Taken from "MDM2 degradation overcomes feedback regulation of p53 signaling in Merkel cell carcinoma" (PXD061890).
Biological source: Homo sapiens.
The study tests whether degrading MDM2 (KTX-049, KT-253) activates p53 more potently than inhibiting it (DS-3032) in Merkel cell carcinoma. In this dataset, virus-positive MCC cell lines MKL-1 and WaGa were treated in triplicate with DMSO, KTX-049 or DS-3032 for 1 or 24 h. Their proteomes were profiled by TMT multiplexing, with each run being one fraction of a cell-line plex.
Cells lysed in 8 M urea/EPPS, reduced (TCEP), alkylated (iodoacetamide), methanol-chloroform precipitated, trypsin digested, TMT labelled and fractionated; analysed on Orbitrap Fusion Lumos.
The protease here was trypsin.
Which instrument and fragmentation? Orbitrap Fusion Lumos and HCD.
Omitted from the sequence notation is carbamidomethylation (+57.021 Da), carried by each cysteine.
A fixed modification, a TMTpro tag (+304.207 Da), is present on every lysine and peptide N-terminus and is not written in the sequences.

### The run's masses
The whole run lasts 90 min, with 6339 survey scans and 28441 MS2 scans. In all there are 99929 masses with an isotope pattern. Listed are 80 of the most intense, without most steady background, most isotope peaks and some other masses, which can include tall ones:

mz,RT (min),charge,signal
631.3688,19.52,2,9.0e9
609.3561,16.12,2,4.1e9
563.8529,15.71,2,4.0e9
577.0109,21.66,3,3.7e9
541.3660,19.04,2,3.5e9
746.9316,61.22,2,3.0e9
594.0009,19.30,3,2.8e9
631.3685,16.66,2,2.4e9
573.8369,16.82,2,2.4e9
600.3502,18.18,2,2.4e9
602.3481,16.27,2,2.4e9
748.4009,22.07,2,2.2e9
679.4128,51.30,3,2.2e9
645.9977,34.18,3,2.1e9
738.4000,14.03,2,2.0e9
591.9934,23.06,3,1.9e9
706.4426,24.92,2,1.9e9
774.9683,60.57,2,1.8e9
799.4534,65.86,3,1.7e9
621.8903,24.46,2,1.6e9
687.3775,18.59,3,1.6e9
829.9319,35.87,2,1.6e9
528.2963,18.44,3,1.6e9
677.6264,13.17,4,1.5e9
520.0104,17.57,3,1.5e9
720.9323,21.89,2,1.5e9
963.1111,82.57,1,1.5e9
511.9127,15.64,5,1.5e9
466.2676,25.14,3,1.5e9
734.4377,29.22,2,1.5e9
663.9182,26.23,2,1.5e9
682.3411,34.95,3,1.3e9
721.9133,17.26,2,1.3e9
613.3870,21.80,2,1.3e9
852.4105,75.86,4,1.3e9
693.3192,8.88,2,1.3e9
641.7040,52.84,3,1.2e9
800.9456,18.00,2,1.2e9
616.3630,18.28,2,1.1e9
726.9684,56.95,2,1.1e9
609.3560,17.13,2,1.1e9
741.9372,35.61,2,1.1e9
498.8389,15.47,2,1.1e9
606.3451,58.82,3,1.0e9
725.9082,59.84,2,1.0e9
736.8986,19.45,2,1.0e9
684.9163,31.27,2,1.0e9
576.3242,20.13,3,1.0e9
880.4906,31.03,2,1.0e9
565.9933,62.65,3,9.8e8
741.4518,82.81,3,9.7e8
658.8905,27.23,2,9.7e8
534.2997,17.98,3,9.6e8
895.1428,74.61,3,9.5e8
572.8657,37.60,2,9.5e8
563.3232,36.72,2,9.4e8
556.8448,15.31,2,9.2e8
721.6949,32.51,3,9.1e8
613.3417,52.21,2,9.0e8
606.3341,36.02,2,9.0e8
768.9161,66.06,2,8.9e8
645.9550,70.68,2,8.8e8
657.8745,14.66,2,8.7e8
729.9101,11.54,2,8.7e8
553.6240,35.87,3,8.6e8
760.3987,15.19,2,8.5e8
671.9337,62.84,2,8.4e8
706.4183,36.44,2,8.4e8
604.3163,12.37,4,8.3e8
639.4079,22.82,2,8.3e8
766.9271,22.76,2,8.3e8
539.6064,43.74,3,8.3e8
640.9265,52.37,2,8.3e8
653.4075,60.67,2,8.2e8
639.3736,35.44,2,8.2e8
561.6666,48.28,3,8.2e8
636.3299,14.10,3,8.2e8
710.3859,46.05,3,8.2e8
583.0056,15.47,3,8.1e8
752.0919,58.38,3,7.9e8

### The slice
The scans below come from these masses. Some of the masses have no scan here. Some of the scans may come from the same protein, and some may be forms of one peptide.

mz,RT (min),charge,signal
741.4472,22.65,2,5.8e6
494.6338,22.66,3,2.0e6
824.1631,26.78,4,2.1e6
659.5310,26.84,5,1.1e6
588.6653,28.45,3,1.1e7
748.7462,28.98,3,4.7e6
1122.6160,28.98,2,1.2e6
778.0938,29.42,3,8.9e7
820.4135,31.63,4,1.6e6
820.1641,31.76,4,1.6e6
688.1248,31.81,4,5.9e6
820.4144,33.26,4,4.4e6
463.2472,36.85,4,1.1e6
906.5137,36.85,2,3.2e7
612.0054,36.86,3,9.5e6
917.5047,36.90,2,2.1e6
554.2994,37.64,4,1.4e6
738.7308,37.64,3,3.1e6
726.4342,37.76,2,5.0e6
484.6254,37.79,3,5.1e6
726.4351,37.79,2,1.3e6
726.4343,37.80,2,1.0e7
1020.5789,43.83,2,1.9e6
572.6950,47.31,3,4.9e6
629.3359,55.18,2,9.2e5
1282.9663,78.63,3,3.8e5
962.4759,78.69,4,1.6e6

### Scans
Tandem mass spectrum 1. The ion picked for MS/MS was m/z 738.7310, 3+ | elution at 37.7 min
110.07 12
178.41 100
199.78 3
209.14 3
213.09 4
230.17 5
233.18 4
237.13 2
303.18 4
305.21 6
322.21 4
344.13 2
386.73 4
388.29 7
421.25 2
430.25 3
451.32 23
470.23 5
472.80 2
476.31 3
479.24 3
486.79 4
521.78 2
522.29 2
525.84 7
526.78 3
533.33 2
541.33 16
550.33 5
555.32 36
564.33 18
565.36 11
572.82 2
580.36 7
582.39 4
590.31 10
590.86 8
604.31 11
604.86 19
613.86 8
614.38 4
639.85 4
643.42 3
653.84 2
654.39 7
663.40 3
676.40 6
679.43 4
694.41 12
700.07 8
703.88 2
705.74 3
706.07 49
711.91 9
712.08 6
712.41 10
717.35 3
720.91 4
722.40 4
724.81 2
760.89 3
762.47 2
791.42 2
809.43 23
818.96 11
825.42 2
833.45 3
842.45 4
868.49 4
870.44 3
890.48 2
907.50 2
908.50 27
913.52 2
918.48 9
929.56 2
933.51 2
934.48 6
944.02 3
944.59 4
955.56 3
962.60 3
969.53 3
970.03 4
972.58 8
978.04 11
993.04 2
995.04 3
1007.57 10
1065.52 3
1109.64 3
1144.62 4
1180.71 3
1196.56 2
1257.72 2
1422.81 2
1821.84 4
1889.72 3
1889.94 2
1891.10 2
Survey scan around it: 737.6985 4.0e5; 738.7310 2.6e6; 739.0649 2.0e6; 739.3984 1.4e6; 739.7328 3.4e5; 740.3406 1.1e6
Putative IDs:
1. RLS[+79.9663]ESLHVVDENK, 95%
Protein: Biorientation of chromosomes in cell division protein 1-like 1 (BOD1L1, Q8NFC6)
Matched peaks: precursor-H3PO4+++ (706.07), b7-H3PO4++ (555.32), y5 (908.50), y1 (451.32), y4 (809.43), b8-H3PO4++ (604.86), imm. H (110.07), y3 (694.41), b7++ (604.31), y2 (565.36), b10-H3PO4++ iso1 (712.41), y6 (1007.57), b10-H3PO4++ (711.91), b6-H3PO4 (972.58), b9-H3PO4++ (654.39), cleaved tag (305.21), y3-H2O (676.40), b5-H2O++ (470.23), y7 (1144.62), b6-H3PO4++ (486.79), b4-H3PO4++ (386.73), b3-H3PO4++ (322.21), b7-H3PO4 (1109.64), b5++ (479.24), b5-H3PO4++ (430.25), b12-H3PO4++ (833.45), b6-H2O++ (526.78), int(HV-CO) (209.14), b3-H3PO4 (643.42), b10++ (760.89), b4 (870.44), b8++ (653.84), int(HV) (237.13), y5-H2O (890.48), y7++ (572.82), b11++ (825.42), y8 (1257.72), y4-H2O (791.42), b10-H3PO4 (1422.81)

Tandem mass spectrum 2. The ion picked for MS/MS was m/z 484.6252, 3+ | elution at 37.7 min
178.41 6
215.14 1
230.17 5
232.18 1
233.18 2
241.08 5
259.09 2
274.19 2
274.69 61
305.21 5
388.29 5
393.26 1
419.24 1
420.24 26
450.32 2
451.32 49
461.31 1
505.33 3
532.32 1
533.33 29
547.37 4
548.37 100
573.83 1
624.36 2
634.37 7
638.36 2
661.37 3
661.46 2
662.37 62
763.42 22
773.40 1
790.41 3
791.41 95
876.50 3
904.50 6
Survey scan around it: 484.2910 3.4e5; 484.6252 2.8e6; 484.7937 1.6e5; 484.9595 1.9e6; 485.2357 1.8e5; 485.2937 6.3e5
Putative IDs:
1. DLEELPK, 95%
Protein: Biorientation of chromosomes in cell division protein 1-like 1 (BOD1L1, Q8NFC6)
Matched peaks: y2 (548.37), b4 (791.41), b3 (662.37), y2++ (274.69), y1 (451.32), b2 (533.33), b1 (420.24), a4 (763.42), a3 (634.37), b5 (904.50), cleaved tag (305.21), int(EE-H2O) (241.08), a2 (505.33), a5 (876.50), int(EE) (259.09), y3 (661.46), b4-H2O (773.40)

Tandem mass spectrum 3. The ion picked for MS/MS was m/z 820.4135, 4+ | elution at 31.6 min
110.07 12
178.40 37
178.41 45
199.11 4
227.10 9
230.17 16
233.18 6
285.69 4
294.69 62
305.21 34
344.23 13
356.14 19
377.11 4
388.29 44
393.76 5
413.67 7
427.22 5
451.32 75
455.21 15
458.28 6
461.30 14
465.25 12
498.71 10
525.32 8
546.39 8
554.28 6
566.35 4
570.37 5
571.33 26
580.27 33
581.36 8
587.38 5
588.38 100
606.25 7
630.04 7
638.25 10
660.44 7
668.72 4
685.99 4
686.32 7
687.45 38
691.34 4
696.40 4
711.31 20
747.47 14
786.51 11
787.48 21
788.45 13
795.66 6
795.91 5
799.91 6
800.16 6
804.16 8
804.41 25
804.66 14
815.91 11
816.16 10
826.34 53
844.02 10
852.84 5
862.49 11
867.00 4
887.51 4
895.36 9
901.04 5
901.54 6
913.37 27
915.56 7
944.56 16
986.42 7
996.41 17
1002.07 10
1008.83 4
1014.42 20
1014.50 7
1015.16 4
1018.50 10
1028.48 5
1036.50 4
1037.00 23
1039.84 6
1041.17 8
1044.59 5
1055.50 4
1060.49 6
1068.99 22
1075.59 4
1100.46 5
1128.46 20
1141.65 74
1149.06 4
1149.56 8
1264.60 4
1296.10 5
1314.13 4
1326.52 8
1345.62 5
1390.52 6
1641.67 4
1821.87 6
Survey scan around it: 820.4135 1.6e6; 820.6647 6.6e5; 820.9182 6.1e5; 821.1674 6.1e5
Putative IDs:
1. CDMDSTNM[+15.9949]DSNLKPEEVVHK selected as M+1, 99%
Protein: Biorientation of chromosomes in cell division protein 1-like 1 (BOD1L1, Q8NFC6)
Matched peaks: y2 (588.38), y1 (451.32), y7 (1141.65), y2++ (294.69), b4 (826.34), y3 (687.45), cleaved tag (305.21), b2 (580.27), b5 (913.37), y7++ (571.33), precursor-CH4SO++++ iso1 (804.41), b13++ (1068.99), y8++ (787.48), b7 (1128.46), b6 (1014.42), b3 (711.31), int(PEE) (356.14), b6-H2O (996.41), y11++ (944.56), int(PEEV) (455.21), int(SNLK) (747.47), precursor-CH4SO++++ iso2 (804.66), int(KPEE) (788.45), y3++ (344.23), b1 (465.25), imm. H (110.07), y4 (786.51), precursor-NH3++++ (815.91), y9++ (844.02), precursor-NH3++++ iso1 (816.16), y12++ (1002.07), int(PE) (227.10), b5-H2O (895.36), precursor-CH4SO++++ (804.16), b9-CH4SO (1326.52), y8+++ (525.32), int(LK) (546.39), y11+++ (630.04), int(NLK) (660.44), y5 (915.56), a6 (986.42), y10++ iso1 (901.54), int(PEEVV) (554.28), y5++ (458.28), b13-NH3++ (1060.49), b9 (1390.52), y2-H2O (570.37), y10++ (901.04), b18++ (1345.62), y4++ (393.76), a7 (1100.46), y6 (1044.59), b17++ (1296.10), int(PEEVVH) (691.34), int(NM[+15.9949]D) (377.11), y13++ (1075.59), int(PE-CO) (199.11)

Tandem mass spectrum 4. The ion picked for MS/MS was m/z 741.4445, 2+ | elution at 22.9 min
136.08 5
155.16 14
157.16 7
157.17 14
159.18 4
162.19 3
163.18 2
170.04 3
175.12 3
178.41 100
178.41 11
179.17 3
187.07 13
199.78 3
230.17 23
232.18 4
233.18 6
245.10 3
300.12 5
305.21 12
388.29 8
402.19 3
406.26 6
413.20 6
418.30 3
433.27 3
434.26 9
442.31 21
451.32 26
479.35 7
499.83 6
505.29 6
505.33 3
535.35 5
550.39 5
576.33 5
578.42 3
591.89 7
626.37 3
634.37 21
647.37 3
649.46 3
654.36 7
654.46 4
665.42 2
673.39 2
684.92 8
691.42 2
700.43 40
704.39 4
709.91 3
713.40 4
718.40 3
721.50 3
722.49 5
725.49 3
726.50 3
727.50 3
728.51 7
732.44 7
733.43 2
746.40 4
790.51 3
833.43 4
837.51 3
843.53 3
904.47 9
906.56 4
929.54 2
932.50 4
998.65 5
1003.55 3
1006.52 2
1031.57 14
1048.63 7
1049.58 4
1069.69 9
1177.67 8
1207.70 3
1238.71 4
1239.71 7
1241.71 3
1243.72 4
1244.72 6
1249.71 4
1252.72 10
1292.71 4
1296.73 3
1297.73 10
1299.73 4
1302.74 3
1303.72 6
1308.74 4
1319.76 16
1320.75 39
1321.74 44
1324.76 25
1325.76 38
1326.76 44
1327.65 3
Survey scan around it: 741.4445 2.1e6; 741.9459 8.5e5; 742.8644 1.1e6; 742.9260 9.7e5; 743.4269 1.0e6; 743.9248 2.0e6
Putative IDs:
1. EAAAAVDVK, 90%
Protein: Disco-interacting protein 2 homolog B (DIP2B, Q9P265)
Matched peaks: y1 (451.32), b8 (1031.57), cleaved tag (305.21), b1 (434.26), precursor-H2O++ (732.44), y8 (1048.63), a1 (406.26), b2 (505.29), y2 (550.39), b3 (576.33), y6 (906.56), b7 (932.50), b4 (647.37), b5 (718.40), y3 (665.42)

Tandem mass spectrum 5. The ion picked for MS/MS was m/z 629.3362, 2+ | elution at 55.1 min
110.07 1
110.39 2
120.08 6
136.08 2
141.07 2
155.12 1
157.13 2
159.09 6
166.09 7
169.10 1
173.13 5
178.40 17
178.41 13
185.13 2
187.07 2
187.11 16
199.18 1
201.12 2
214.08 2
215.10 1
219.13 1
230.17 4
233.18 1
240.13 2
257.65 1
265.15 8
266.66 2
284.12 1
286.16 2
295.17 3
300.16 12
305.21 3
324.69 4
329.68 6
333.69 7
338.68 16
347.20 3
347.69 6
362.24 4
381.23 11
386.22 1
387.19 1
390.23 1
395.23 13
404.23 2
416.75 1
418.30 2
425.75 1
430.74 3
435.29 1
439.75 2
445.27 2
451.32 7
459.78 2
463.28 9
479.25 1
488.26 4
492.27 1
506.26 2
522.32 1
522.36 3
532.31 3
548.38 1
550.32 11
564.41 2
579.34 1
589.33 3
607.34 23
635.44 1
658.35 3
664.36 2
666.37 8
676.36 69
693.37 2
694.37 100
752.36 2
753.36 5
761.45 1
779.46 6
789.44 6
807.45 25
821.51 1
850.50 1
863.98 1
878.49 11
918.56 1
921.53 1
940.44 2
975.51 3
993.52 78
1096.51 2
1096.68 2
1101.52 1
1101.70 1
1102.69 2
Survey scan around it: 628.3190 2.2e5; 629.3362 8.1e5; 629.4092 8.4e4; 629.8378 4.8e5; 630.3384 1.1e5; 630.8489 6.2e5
Putative IDs:
1. GTSGSLADVF, 99%
Protein: Disco-interacting protein 2 homolog B (DIP2B, Q9P265)
Matched peaks: b5 (694.37), b8 (993.52), b5-H2O (676.36), b6 (807.45), b4 (607.34), int(DV-CO) (187.11), int(LAD) (300.16), b7 (878.49), b3 (550.32), b2 (463.28), a5 (666.37), y2 (265.15), y1 (166.09), a6 (779.46), imm. F (120.08), b6-H2O (789.44), int(SL-CO) (173.13), b1 (362.24), b4-H2O (589.33), b3-H2O (532.31), b8-H2O (975.51), cleaved tag (305.21), int(LA-CO) (157.13), b2-H2O (445.27), int(LA) (185.13), int(AD) (187.07), int(SL) (201.12), int(DV) (215.10), a3 (522.32), a2 (435.29), int(SLAD) (387.19), a4 (579.34), a7 (850.50)

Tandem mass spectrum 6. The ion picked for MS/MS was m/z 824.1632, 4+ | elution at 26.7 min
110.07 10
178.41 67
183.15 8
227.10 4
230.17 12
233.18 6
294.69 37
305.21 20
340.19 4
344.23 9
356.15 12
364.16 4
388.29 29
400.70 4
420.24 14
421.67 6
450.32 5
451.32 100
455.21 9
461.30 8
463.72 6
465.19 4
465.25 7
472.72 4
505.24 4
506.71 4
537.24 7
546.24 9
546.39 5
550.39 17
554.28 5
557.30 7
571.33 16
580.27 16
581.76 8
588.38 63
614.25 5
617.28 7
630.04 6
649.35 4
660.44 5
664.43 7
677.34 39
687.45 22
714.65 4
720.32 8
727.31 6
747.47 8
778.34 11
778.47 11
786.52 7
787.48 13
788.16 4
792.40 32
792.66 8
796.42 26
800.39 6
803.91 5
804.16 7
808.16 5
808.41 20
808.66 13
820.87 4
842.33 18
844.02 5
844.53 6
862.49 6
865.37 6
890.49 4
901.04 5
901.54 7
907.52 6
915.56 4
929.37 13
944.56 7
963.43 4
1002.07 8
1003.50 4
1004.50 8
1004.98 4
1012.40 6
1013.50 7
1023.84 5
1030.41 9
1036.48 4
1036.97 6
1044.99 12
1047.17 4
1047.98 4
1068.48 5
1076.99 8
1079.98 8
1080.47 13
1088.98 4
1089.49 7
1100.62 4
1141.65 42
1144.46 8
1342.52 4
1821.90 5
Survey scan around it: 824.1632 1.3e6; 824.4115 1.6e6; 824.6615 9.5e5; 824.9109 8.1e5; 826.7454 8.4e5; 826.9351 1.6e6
Putative IDs:
1. CDM[+15.9949]DSTNM[+15.9949]DSNLKPEEVVHK, 99%
Protein: Biorientation of chromosomes in cell division protein 1-like 1 (BOD1L1, Q8NFC6)
Matched peaks: y1 (451.32), y2 (588.38), y7 (1141.65), y2++ (294.69), y3 (687.45), cleaved tag (305.21), b4 (842.33), y7++ (571.33), b2 (580.27), b5 (929.37), y8++ (787.48), int(PEE) (356.15), b4-CH4SO (778.34), y8-H2O++ (778.47), imm. H (110.07), int(PEEV) (455.21), b6 (1030.41), y3++ (344.23), b7 (1144.46), int(SNLK) (747.47), b13++ (1076.99), y12++ (1002.07), y4 (786.52), b1 (465.25), y10++ iso1 (901.54), y11++ (944.56), b3 (727.31), y9++ iso1 (844.53), b5-CH4SO (865.37), b6-H2O (1012.40), y11+++ (630.04), int(PEEVV) (554.28), y9++ (844.02), y10++ (901.04), int(NLK) (660.44), b13-NH3++ (1068.48), precursor-CH4SO++++ (808.16), int(LK) (546.39), int(PE) (227.10), y5 (915.56), b9-CH4SO (1342.52)

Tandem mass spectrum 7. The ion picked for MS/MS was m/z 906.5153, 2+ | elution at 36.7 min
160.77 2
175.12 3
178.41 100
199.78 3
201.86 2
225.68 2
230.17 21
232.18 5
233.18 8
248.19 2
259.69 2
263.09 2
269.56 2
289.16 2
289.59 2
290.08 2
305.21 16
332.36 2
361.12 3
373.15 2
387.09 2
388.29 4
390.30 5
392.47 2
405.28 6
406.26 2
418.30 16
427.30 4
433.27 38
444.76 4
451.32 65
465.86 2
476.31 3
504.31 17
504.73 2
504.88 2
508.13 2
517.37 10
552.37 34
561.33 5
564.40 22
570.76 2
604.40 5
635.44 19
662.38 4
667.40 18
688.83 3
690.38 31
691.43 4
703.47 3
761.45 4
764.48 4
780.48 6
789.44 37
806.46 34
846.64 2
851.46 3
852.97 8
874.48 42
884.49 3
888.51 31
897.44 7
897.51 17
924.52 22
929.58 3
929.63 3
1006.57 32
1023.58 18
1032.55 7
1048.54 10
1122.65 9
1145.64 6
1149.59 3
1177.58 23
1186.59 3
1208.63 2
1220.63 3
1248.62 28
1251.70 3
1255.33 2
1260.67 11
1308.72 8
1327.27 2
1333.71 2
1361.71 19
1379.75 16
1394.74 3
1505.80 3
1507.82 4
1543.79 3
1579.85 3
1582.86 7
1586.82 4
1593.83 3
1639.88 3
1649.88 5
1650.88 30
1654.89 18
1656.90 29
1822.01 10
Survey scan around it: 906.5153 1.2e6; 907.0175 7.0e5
Putative IDs:
1. QAGEVVCEAIK, 99%
Protein: Inositol monophosphatase 1 (IMPA1, P29218)
Matched peaks: y1 (451.32), b1 (433.27), b5 (789.44), b4 (690.38), b6 (888.51), b9 (1248.62), b8 (1177.58), y5 (924.52), y2 (564.40), b10 (1361.71), y3 (635.44), y6 (1023.58), b2 (504.31), precursor-H2O++ (897.51), y10 (1379.75), cleaved tag (305.21), b7 (1048.54), y7 (1122.65), y9 (1308.72), a1 (405.28), b3 (561.33), y4 (764.48), a5 (761.45), a4 (662.38), a8 (1149.59), y8 (1251.70), int(CEA) (361.12), a9 (1220.63), a2 (476.31), a10 (1333.71), int(CE) (290.08)

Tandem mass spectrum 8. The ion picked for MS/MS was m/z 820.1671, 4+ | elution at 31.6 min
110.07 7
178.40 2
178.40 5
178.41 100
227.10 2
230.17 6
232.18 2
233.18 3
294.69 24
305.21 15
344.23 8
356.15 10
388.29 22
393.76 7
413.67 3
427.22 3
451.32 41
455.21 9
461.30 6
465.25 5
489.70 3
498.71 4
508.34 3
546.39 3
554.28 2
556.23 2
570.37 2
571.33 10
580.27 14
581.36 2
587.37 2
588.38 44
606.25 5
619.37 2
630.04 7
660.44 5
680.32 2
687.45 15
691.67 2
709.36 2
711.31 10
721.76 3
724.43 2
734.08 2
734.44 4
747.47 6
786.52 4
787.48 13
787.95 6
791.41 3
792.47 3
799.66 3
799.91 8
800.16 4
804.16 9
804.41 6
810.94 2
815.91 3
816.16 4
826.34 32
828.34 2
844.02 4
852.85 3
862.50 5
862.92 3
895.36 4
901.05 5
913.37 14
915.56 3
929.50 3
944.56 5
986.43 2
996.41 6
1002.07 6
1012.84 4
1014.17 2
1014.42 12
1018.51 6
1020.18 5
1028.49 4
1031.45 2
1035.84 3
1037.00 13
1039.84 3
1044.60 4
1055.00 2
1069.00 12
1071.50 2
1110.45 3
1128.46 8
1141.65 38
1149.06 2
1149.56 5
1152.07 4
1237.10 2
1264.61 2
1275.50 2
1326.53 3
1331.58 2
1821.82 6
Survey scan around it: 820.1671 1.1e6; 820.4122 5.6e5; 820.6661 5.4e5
Relative to scan 6, the neutral mass is about 15.98 Da lighter. Shared peaks include that scan's y7, y7++, y8++, y9++, y10++, y11++, y11+++ and y12++. Shifted by that mass: scan 6's b3 to 711.31, b4 to 826.34, b5 to 913.37, b6 to 1014.42, b7 to 1128.46.
Putative IDs:
1. CDMDSTNM[+15.9949]DSNLKPEEVVHK, 99%
Protein: Biorientation of chromosomes in cell division protein 1-like 1 (BOD1L1, Q8NFC6)
Matched peaks: y2 (588.38), y1 (451.32), y7 (1141.65), b4 (826.34), y2++ (294.69), cleaved tag (305.21), y3 (687.45), b2 (580.27), b5 (913.37), y8++ (787.48), b6 (1014.42), b13++ (1069.00), int(PEE) (356.15), y7++ (571.33), b3 (711.31), int(PEEV) (455.21), precursor-CH4SO++++ (804.16), b7 (1128.46), y3++ (344.23), y4++ (393.76), imm. H (110.07), y11+++ (630.04), int(SNLK) (747.47), precursor-CH4SO++++ iso1 (804.41), y12++ (1002.07), b6-H2O (996.41), y10++ (901.05), y11++ (944.56), b1 (465.25), int(NLK) (660.44), b5-H2O (895.36), y4 (786.52), y9++ (844.02), precursor-NH3++++ iso1 (816.16), y6 (1044.60), precursor-NH3++++ (815.91), b9-CH4SO (1326.53), int(LK) (546.39), b7-H2O (1110.45), y5 (915.56), int(PE) (227.10), int(PEEVV) (554.28), a6 (986.43), b8 (1275.50), y2-H2O (570.37)

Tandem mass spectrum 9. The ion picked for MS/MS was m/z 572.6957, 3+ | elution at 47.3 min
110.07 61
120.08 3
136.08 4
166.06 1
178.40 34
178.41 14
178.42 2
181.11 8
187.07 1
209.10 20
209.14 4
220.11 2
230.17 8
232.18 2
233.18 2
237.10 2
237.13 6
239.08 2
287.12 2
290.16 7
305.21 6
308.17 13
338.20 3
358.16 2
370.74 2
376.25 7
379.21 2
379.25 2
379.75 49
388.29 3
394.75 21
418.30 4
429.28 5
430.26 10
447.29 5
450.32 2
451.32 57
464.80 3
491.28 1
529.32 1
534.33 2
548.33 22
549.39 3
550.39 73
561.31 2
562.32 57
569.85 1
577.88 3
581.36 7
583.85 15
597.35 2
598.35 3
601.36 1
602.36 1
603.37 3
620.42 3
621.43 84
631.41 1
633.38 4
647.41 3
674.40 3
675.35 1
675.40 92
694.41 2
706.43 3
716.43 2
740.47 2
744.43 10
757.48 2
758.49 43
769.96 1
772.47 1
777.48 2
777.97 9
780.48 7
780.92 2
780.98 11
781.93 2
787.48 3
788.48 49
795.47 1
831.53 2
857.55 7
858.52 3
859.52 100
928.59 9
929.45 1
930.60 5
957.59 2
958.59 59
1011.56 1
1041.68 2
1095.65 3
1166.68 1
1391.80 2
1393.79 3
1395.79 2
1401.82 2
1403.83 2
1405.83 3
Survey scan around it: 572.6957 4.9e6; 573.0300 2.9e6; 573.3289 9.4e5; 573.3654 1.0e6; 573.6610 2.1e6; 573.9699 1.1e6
Putative IDs:
1. AADLLAVHAVK, 99%
Protein: Biorientation of chromosomes in cell division protein 1-like 1 (BOD1L1, Q8NFC6)
Matched peaks: b6 (859.52), b4 (675.40), y3 (621.43), y2 (550.39), imm. H (110.07), b7 (958.59), y1 (451.32), b3 (562.32), b5 (788.48), y4++ (379.75), y4 (758.49), b8++ (548.33), int(HA) (209.10), b9++ (583.85), int(AVH) (308.17), y6 (928.59), int(HA-CO) (181.11), b1 (376.25), y5 (857.55), int(VH) (237.13), cleaved tag (305.21), a7 (930.60), y5++ (429.28), b2 (447.29), b10++ (633.38), int(VH-CO) (209.14), a4 (647.41), y8++ (577.88), y6++ (464.80), b8 (1095.65), a6 (831.53), int(AVHA) (379.21), y4-H2O (740.47), y7 (1041.68), b9 (1166.68), int(AD) (187.07)

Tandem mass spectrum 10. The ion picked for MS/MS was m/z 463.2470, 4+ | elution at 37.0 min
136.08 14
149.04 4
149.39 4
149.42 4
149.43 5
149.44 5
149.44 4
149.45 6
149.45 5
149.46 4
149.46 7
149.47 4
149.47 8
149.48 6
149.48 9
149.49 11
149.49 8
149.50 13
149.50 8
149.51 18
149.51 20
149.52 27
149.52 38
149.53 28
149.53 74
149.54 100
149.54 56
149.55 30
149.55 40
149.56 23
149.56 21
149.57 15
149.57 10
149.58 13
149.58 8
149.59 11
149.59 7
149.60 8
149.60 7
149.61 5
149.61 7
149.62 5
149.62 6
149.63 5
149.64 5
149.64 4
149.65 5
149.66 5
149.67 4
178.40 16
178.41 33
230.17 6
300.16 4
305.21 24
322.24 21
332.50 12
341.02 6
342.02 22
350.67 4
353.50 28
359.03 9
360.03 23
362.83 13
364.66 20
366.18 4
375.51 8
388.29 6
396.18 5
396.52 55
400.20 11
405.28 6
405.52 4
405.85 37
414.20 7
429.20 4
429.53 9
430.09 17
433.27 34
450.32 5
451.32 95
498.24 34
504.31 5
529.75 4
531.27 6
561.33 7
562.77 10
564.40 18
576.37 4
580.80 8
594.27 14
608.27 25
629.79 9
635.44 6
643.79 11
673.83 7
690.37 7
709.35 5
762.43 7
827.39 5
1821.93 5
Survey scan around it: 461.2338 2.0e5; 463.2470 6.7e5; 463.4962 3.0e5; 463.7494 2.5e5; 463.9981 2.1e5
Putative IDs: not identified

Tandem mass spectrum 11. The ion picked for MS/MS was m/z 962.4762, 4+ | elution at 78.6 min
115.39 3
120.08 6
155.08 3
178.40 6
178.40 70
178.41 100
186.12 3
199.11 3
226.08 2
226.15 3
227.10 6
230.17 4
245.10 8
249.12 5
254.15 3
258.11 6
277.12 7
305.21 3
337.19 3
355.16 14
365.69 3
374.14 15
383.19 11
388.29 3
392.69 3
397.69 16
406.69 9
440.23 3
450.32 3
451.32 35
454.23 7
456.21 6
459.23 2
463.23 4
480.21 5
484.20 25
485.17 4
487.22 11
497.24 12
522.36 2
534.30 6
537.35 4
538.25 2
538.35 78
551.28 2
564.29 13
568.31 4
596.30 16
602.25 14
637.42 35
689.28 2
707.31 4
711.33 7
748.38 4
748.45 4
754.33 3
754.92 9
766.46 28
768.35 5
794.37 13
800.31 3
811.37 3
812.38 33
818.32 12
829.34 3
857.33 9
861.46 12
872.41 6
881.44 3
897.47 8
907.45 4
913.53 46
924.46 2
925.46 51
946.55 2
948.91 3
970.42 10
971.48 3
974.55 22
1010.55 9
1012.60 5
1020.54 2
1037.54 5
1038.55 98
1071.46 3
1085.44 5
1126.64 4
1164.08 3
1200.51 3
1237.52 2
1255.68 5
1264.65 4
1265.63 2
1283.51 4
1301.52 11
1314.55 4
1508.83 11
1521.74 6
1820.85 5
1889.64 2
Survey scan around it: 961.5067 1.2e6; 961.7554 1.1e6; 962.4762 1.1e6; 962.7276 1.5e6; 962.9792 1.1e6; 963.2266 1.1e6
Putative IDs:
1. SGDM[+15.9949]TLIPEQEPM[+15.9949]EIDSEPGVENVFEVSK, 99%
Protein: Biorientation of chromosomes in cell division protein 1-like 1 (BOD1L1, Q8NFC6)
Matched peaks: b7 (1038.55), y2 (538.35), b6 (925.46), y5 (913.53), y1 (451.32), y3 (637.42), b5 (812.38), y4 (766.46), int(PEQE) (484.20), b7-CH4SO (974.55), int(PGVENV) (596.30), int(EPM[+15.9949]) (374.14), int(PEQ) (355.16), int(PM[+15.9949]EID) (602.25), b5-H2O (794.37), b3 (564.29), int(PGVEN) (497.24), b6-CH4SO (861.46), y11 (1508.83), int(EPGV) (383.19), int(PM[+15.9949]EI) (487.22), a7 (1010.55), y11++ (754.92), a6 (897.47), int(PM[+15.9949]) (245.10), int(FE) (277.12), b4 (711.33), b11 (1521.74), int(EQ) (258.11), imm. F (120.08), int(PE) (227.10), int(FE-CO) (249.12), y8 (1255.68), y6 (1012.60), y7 (1126.64), b6-H2O (907.45), b5-CH4SO (748.38), y4-H2O (748.45), b9 (1264.65), int(PG) (155.08), int(PE-CO) (199.11), int(PGV) (254.15), cleaved tag (305.21), b7-H2O (1020.54), int(PM[+15.9949]EIDS) (689.28)

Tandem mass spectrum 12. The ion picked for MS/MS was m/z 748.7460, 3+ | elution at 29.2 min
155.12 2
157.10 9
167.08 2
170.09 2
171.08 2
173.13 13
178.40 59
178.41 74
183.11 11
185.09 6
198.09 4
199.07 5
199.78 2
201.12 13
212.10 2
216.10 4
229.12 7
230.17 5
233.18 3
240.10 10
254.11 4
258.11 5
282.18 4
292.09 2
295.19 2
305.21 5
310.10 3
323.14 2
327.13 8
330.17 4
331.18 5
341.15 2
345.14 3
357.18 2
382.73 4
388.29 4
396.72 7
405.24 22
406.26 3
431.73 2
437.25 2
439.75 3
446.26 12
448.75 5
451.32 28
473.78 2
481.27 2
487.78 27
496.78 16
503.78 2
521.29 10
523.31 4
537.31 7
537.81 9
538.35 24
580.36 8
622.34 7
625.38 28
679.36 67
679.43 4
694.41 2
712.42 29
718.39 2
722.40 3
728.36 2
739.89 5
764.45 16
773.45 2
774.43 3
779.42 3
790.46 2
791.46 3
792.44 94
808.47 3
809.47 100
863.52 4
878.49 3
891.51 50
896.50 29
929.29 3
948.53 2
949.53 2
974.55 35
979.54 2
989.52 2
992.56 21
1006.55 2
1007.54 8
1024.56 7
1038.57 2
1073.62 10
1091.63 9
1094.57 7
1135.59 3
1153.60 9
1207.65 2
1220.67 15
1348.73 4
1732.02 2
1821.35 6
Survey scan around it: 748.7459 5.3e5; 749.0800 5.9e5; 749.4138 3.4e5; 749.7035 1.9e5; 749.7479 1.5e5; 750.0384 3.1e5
Putative IDs:
1. TDTGIVTVEQSPSSSK, 99%
Protein: Biorientation of chromosomes in cell division protein 1-like 1 (BOD1L1, Q8NFC6)
Matched peaks: y5 (809.47), b5 (792.44), b4 (679.36), b6 (891.51), b7-H2O (974.55), y6 (896.50), y4 (712.42), y1 (451.32), y3 (625.38), y2 (538.35), y5++ (405.24), b7 (992.56), a5 (764.45), b9 (1220.67), int(VT) (201.12), int(VT-CO) (173.13), int(VT-H2O) (183.11), b8-H2O (1073.62), b2 (521.29), int(EQ-H2O) (240.10), int(SP-CO) (157.10), b8 (1091.63), y8 (1153.60), y7-NH3 (1007.54), int(EQS-H2O) (327.13), b3 (622.34), y7 (1024.56), y5-NH3++ (396.72), int(VE) (229.12), int(SP) (185.09), y6++ (448.75), cleaved tag (305.21), int(EQ) (258.11), int(TVE) (330.17), b10 (1348.73), int(QS-H2O) (198.09), int(QS) (216.10), a6 (863.52), y5-H2O (791.46), y8-H2O (1135.59), b5-H2O (774.43), y6-H2O++ (439.75), y6-H2O (878.49), b1 (406.26), int(EQS) (345.14), y7-H2O++ (503.78), y4-H2O (694.41), y11-NH3++ (718.39), int(SP-H2O) (167.08), int(VEQ) (357.18), y7-H2O (1006.55)

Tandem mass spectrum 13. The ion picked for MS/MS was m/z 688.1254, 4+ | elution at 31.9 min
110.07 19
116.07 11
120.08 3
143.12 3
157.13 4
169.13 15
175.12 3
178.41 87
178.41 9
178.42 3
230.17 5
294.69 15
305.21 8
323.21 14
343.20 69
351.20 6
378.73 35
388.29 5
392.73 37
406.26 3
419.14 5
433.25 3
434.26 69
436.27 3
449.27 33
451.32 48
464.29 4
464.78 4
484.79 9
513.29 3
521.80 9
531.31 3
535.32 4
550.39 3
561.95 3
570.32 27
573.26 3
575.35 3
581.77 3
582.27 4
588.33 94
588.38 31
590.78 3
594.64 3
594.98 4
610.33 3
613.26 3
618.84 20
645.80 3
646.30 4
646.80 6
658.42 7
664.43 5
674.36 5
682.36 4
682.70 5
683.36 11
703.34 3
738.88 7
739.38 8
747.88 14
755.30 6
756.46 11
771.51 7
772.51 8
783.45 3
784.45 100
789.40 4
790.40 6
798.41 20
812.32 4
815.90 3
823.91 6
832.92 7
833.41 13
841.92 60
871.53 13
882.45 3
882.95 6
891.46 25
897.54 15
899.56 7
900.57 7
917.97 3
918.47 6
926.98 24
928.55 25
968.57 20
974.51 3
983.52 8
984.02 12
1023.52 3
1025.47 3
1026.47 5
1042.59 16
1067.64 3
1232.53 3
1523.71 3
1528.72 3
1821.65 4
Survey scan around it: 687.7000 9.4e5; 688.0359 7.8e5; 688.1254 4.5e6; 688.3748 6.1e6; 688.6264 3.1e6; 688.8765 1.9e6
Putative IDs:
1. EPGPVLAVSTEEGHNGPSVHK, 99%
Protein: Biorientation of chromosomes in cell division protein 1-like 1 (BOD1L1, Q8NFC6)
Matched peaks: b5 (784.45), b3 (588.33), b1 (434.26), y13++ (841.92), y1 (451.32), y2 (588.38), b3-H2O (570.32), y6 (928.55), y14++ (891.46), y15++ (926.98), b7 (968.57), y9++ (618.84), y12++ (798.41), imm. H (110.07), y7 (1042.59), b6 (897.54), y2++ (294.69), y11++ (747.88), y5 (871.53), y13-NH3++ (833.41), y16++ iso1 (984.02), a5 (756.46), y10++ (683.36), y7++ (521.80), y16++ (983.52), y11-H2O++ iso1 (739.38), cleaved tag (305.21), y13-H2O++ (832.92), y11-H2O++ (738.88), y14-NH3++ (882.95), y15-NH3++ (918.47), int(PGPV) (351.20), y10-H2O++ (674.36), int(PGPVL) (464.29), y12-H2O++ (789.40), int(PGPVLA) (535.32), y6++ (464.78), y14+++ iso1 (594.98), y14-H2O++ (882.45), y15-H2O++ (917.97), y7-NH3++ (513.29), b8 (1067.64), y14+++ (594.64), y16-H2O++ (974.51), y9-NH3++ (610.33), b2 (531.31), y5++ (436.27), a1 (406.26)

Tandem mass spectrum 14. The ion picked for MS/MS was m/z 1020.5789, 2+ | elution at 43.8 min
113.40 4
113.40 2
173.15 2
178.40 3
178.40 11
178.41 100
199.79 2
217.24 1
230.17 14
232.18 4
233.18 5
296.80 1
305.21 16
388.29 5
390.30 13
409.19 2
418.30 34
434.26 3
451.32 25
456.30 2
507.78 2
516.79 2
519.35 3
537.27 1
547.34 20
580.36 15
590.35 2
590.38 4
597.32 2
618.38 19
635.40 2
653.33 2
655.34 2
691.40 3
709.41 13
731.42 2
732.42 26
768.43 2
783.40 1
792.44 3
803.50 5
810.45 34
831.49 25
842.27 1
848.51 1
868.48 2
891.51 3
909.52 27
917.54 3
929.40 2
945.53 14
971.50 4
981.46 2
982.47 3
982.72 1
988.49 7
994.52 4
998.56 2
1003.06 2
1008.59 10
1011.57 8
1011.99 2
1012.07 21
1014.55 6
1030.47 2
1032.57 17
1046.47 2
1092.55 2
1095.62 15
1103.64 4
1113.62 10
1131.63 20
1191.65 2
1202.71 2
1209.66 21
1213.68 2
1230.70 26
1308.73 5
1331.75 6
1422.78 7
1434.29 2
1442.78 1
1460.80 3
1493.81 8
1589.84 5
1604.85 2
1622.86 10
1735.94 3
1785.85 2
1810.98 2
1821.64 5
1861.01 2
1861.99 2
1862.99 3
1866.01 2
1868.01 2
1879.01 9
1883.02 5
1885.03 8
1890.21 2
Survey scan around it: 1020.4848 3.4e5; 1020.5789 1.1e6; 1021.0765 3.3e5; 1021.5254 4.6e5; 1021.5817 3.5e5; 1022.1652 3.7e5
Putative IDs:
1. IEANVNSVVTEEK, 99%
Protein: Biorientation of chromosomes in cell division protein 1-like 1 (BOD1L1, Q8NFC6)
Matched peaks: b1 (418.30), y4 (810.45), y5 (909.52), b4 (732.42), b9 (1230.70), b5 (831.49), y1 (451.32), precursor-NH3++ (1012.07), y8 (1209.66), b2 (547.34), b8 (1131.63), b3 (618.38), b7 (1032.57), cleaved tag (305.21), y2 (580.36), y7 (1095.62), b6 (945.53), y3 (709.41), a1 (390.30), y6 (1008.59), b8-H2O (1113.62), y12 (1622.86), precursor-H2O++ (1011.57), y11 (1493.81), y10 (1422.78), b10 (1331.75), b7-H2O (1014.55), a5 (803.50), b12 (1589.84), y9 (1308.73), a8 (1103.64), a3 (590.38), a2 (519.35), b11 (1460.80), a6 (917.54), y5-H2O (891.51), y3-H2O (691.40), y4-H2O (792.44), b9-NH3 (1213.68), a9 (1202.71), y8-H2O (1191.65), y12-H2O (1604.85), b11-H2O (1442.78)

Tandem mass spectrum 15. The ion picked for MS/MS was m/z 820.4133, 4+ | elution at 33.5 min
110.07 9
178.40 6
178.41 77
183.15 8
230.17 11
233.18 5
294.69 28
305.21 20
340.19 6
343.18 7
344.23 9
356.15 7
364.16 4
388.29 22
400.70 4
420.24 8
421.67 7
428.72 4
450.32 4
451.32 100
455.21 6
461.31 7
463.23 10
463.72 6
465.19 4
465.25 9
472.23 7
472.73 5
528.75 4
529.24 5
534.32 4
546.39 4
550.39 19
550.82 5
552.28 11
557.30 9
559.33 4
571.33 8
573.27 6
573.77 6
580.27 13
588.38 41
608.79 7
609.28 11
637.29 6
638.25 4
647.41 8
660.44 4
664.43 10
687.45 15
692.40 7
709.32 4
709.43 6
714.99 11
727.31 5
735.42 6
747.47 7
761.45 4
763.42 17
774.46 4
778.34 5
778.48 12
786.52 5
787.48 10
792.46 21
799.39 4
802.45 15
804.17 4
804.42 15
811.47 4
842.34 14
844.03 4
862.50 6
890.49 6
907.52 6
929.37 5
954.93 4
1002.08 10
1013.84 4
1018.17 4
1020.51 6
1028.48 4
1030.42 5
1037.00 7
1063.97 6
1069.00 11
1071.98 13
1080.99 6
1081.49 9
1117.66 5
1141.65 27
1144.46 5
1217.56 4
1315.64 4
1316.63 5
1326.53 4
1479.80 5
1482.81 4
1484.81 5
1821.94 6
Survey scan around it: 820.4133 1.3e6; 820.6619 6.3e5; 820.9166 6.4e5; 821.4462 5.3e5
Putative IDs:
1. CDM[+15.9949]DSTNMDSNLKPEEVVHK selected as M+1, 99%
Protein: Biorientation of chromosomes in cell division protein 1-like 1 (BOD1L1, Q8NFC6)
Matched peaks: y1 (451.32), y2 (588.38), y2++ (294.69), y7 (1141.65), cleaved tag (305.21), y3 (687.45), precursor-CH4SO++++ iso1 (804.42), b4 (842.34), b2 (580.27), y8-H2O++ (778.48), b13++ (1069.00), a2 (552.28), y12++ (1002.08), y8++ (787.48), imm. H (110.07), b1 (465.25), y3++ (344.23), y7++ (571.33), int(SNLK) (747.47), int(PEE) (356.15), int(PEEV) (455.21), b4-CH4SO (778.34), b7 (1144.46), b5 (929.37), b3 (727.31), b6 (1030.42), y4 (786.52), b9-CH4SO (1326.53), int(NLK) (660.44), precursor-CH4SO++++ (804.17), y9++ (844.03)

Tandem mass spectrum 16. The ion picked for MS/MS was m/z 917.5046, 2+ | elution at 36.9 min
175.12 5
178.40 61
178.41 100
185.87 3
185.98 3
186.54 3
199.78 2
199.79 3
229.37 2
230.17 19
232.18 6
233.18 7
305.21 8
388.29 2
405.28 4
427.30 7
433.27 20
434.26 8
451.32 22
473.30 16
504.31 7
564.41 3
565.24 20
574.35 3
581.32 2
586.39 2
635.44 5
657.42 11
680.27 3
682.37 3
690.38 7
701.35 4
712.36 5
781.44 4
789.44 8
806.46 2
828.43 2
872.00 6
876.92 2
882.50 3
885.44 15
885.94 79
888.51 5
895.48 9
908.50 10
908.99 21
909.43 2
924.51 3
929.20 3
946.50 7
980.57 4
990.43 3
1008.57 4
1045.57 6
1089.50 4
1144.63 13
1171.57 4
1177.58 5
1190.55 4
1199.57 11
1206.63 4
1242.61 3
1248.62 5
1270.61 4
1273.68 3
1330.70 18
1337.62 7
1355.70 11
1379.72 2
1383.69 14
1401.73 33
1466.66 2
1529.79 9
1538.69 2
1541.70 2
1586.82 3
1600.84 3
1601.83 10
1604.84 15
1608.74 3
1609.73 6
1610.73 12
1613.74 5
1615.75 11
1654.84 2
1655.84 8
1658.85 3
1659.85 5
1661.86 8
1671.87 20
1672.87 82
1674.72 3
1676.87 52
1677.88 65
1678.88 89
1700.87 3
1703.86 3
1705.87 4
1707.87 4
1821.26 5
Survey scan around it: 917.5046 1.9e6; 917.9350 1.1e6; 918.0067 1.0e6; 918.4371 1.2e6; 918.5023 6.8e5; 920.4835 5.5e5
Compared with scan 7, this peptide measures about 21.98 Da heavier. The peaks in common include scan 7's b1, b2, b4, b5, b6, y1, y2 and y3. Moved by the same mass: scan 7's b8 to 1199.57, b9 to 1270.61, b10 to 1383.69, y5 to 946.50, y6 to 1045.57.
Putative IDs:
1. QAGEVVCEAIK + a sodium ion in place of a proton (+21.982 Da) (site open), 90%
Protein: Inositol monophosphatase 1 (IMPA1, P29218)
Matched peaks: y10 (1401.73), y1 (451.32), precursor-NH3++ (908.99), b1 (433.27), y9 (1330.70), b10 (1383.69), y7 (1144.63), a10 (1355.70), b8 (1199.57), precursor-H2O++ (908.50), b5 (789.44), cleaved tag (305.21), b2 (504.31), y5 (946.50), b4 (690.38), y6 (1045.57), b6 (888.51), y3 (635.44), a1 (405.28), b9 (1270.61), a8 (1171.57), y8 (1273.68), y2 (564.41), a9 (1242.61)

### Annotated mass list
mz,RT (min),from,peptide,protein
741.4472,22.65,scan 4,EAAAAVDVK,DIP2B
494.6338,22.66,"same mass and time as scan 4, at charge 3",EAAAAVDVK,DIP2B
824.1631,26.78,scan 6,CDM[+15.9949]DSTNM[+15.9949]DSNLKPEEVVHK,BOD1L1
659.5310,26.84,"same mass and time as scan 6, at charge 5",CDM[+15.9949]DSTNM[+15.9949]DSNLKPEEVVHK,BOD1L1
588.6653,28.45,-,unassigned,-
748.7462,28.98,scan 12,TDTGIVTVEQSPSSSK,BOD1L1
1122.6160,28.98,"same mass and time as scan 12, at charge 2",TDTGIVTVEQSPSSSK,BOD1L1
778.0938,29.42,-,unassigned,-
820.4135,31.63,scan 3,CDMDSTNM[+15.9949]DSNLKPEEVVHK selected as M+1,BOD1L1
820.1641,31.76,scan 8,CDMDSTNM[+15.9949]DSNLKPEEVVHK,BOD1L1
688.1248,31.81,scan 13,EPGPVLAVSTEEGHNGPSVHK,BOD1L1
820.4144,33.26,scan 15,CDM[+15.9949]DSTNMDSNLKPEEVVHK selected as M+1,BOD1L1
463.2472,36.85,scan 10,unassigned,-
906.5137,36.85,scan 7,QAGEVVCEAIK,IMPA1
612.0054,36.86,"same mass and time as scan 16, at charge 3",QAGEVVCEAIK with a sodium ion in place of a proton (+21.982 Da) (unlocalised),IMPA1
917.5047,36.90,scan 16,"QAGEVVCEAIK, carrying a sodium ion in place of a proton (+21.982 Da) at an undetermined site",IMPA1
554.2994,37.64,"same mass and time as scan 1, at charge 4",RLS[+79.9663]ESLHVVDENK,BOD1L1
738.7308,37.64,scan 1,RLS[+79.9663]ESLHVVDENK,BOD1L1
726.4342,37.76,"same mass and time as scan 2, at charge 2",DLEELPK,BOD1L1
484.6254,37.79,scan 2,DLEELPK,BOD1L1
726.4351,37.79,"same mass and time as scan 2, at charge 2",DLEELPK,BOD1L1
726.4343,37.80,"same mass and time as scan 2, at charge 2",DLEELPK,BOD1L1
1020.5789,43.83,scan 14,IEANVNSVVTEEK,BOD1L1
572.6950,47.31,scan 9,AADLLAVHAVK,BOD1L1
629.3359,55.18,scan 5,GTSGSLADVF,DIP2B
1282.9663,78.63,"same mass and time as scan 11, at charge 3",SGDM[+15.9949]TLIPEQEPM[+15.9949]EIDSEPGVENVFEVSK,BOD1L1
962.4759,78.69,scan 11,SGDM[+15.9949]TLIPEQEPM[+15.9949]EIDSEPGVENVFEVSK,BOD1L1

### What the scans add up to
- Scans 1, 2, 3, 6, 8, 9, 11, 12, 13, 14 and 15: 8 peptides of Biorientation of chromosomes in cell division protein 1-like 1 (BOD1L1, Q8NFC6). These scans cover residues 633-645, 876-895, 1108-1136, 1627-1650, 2395-2415, 2817-2823 and 2895-2910 of its 3051 residues.
- Scans 4 and 5: 2 peptides of Disco-interacting protein 2 homolog B (DIP2B, Q9P265). These scans cover residues 199-208 and 1117-1125 of its 1576 residues.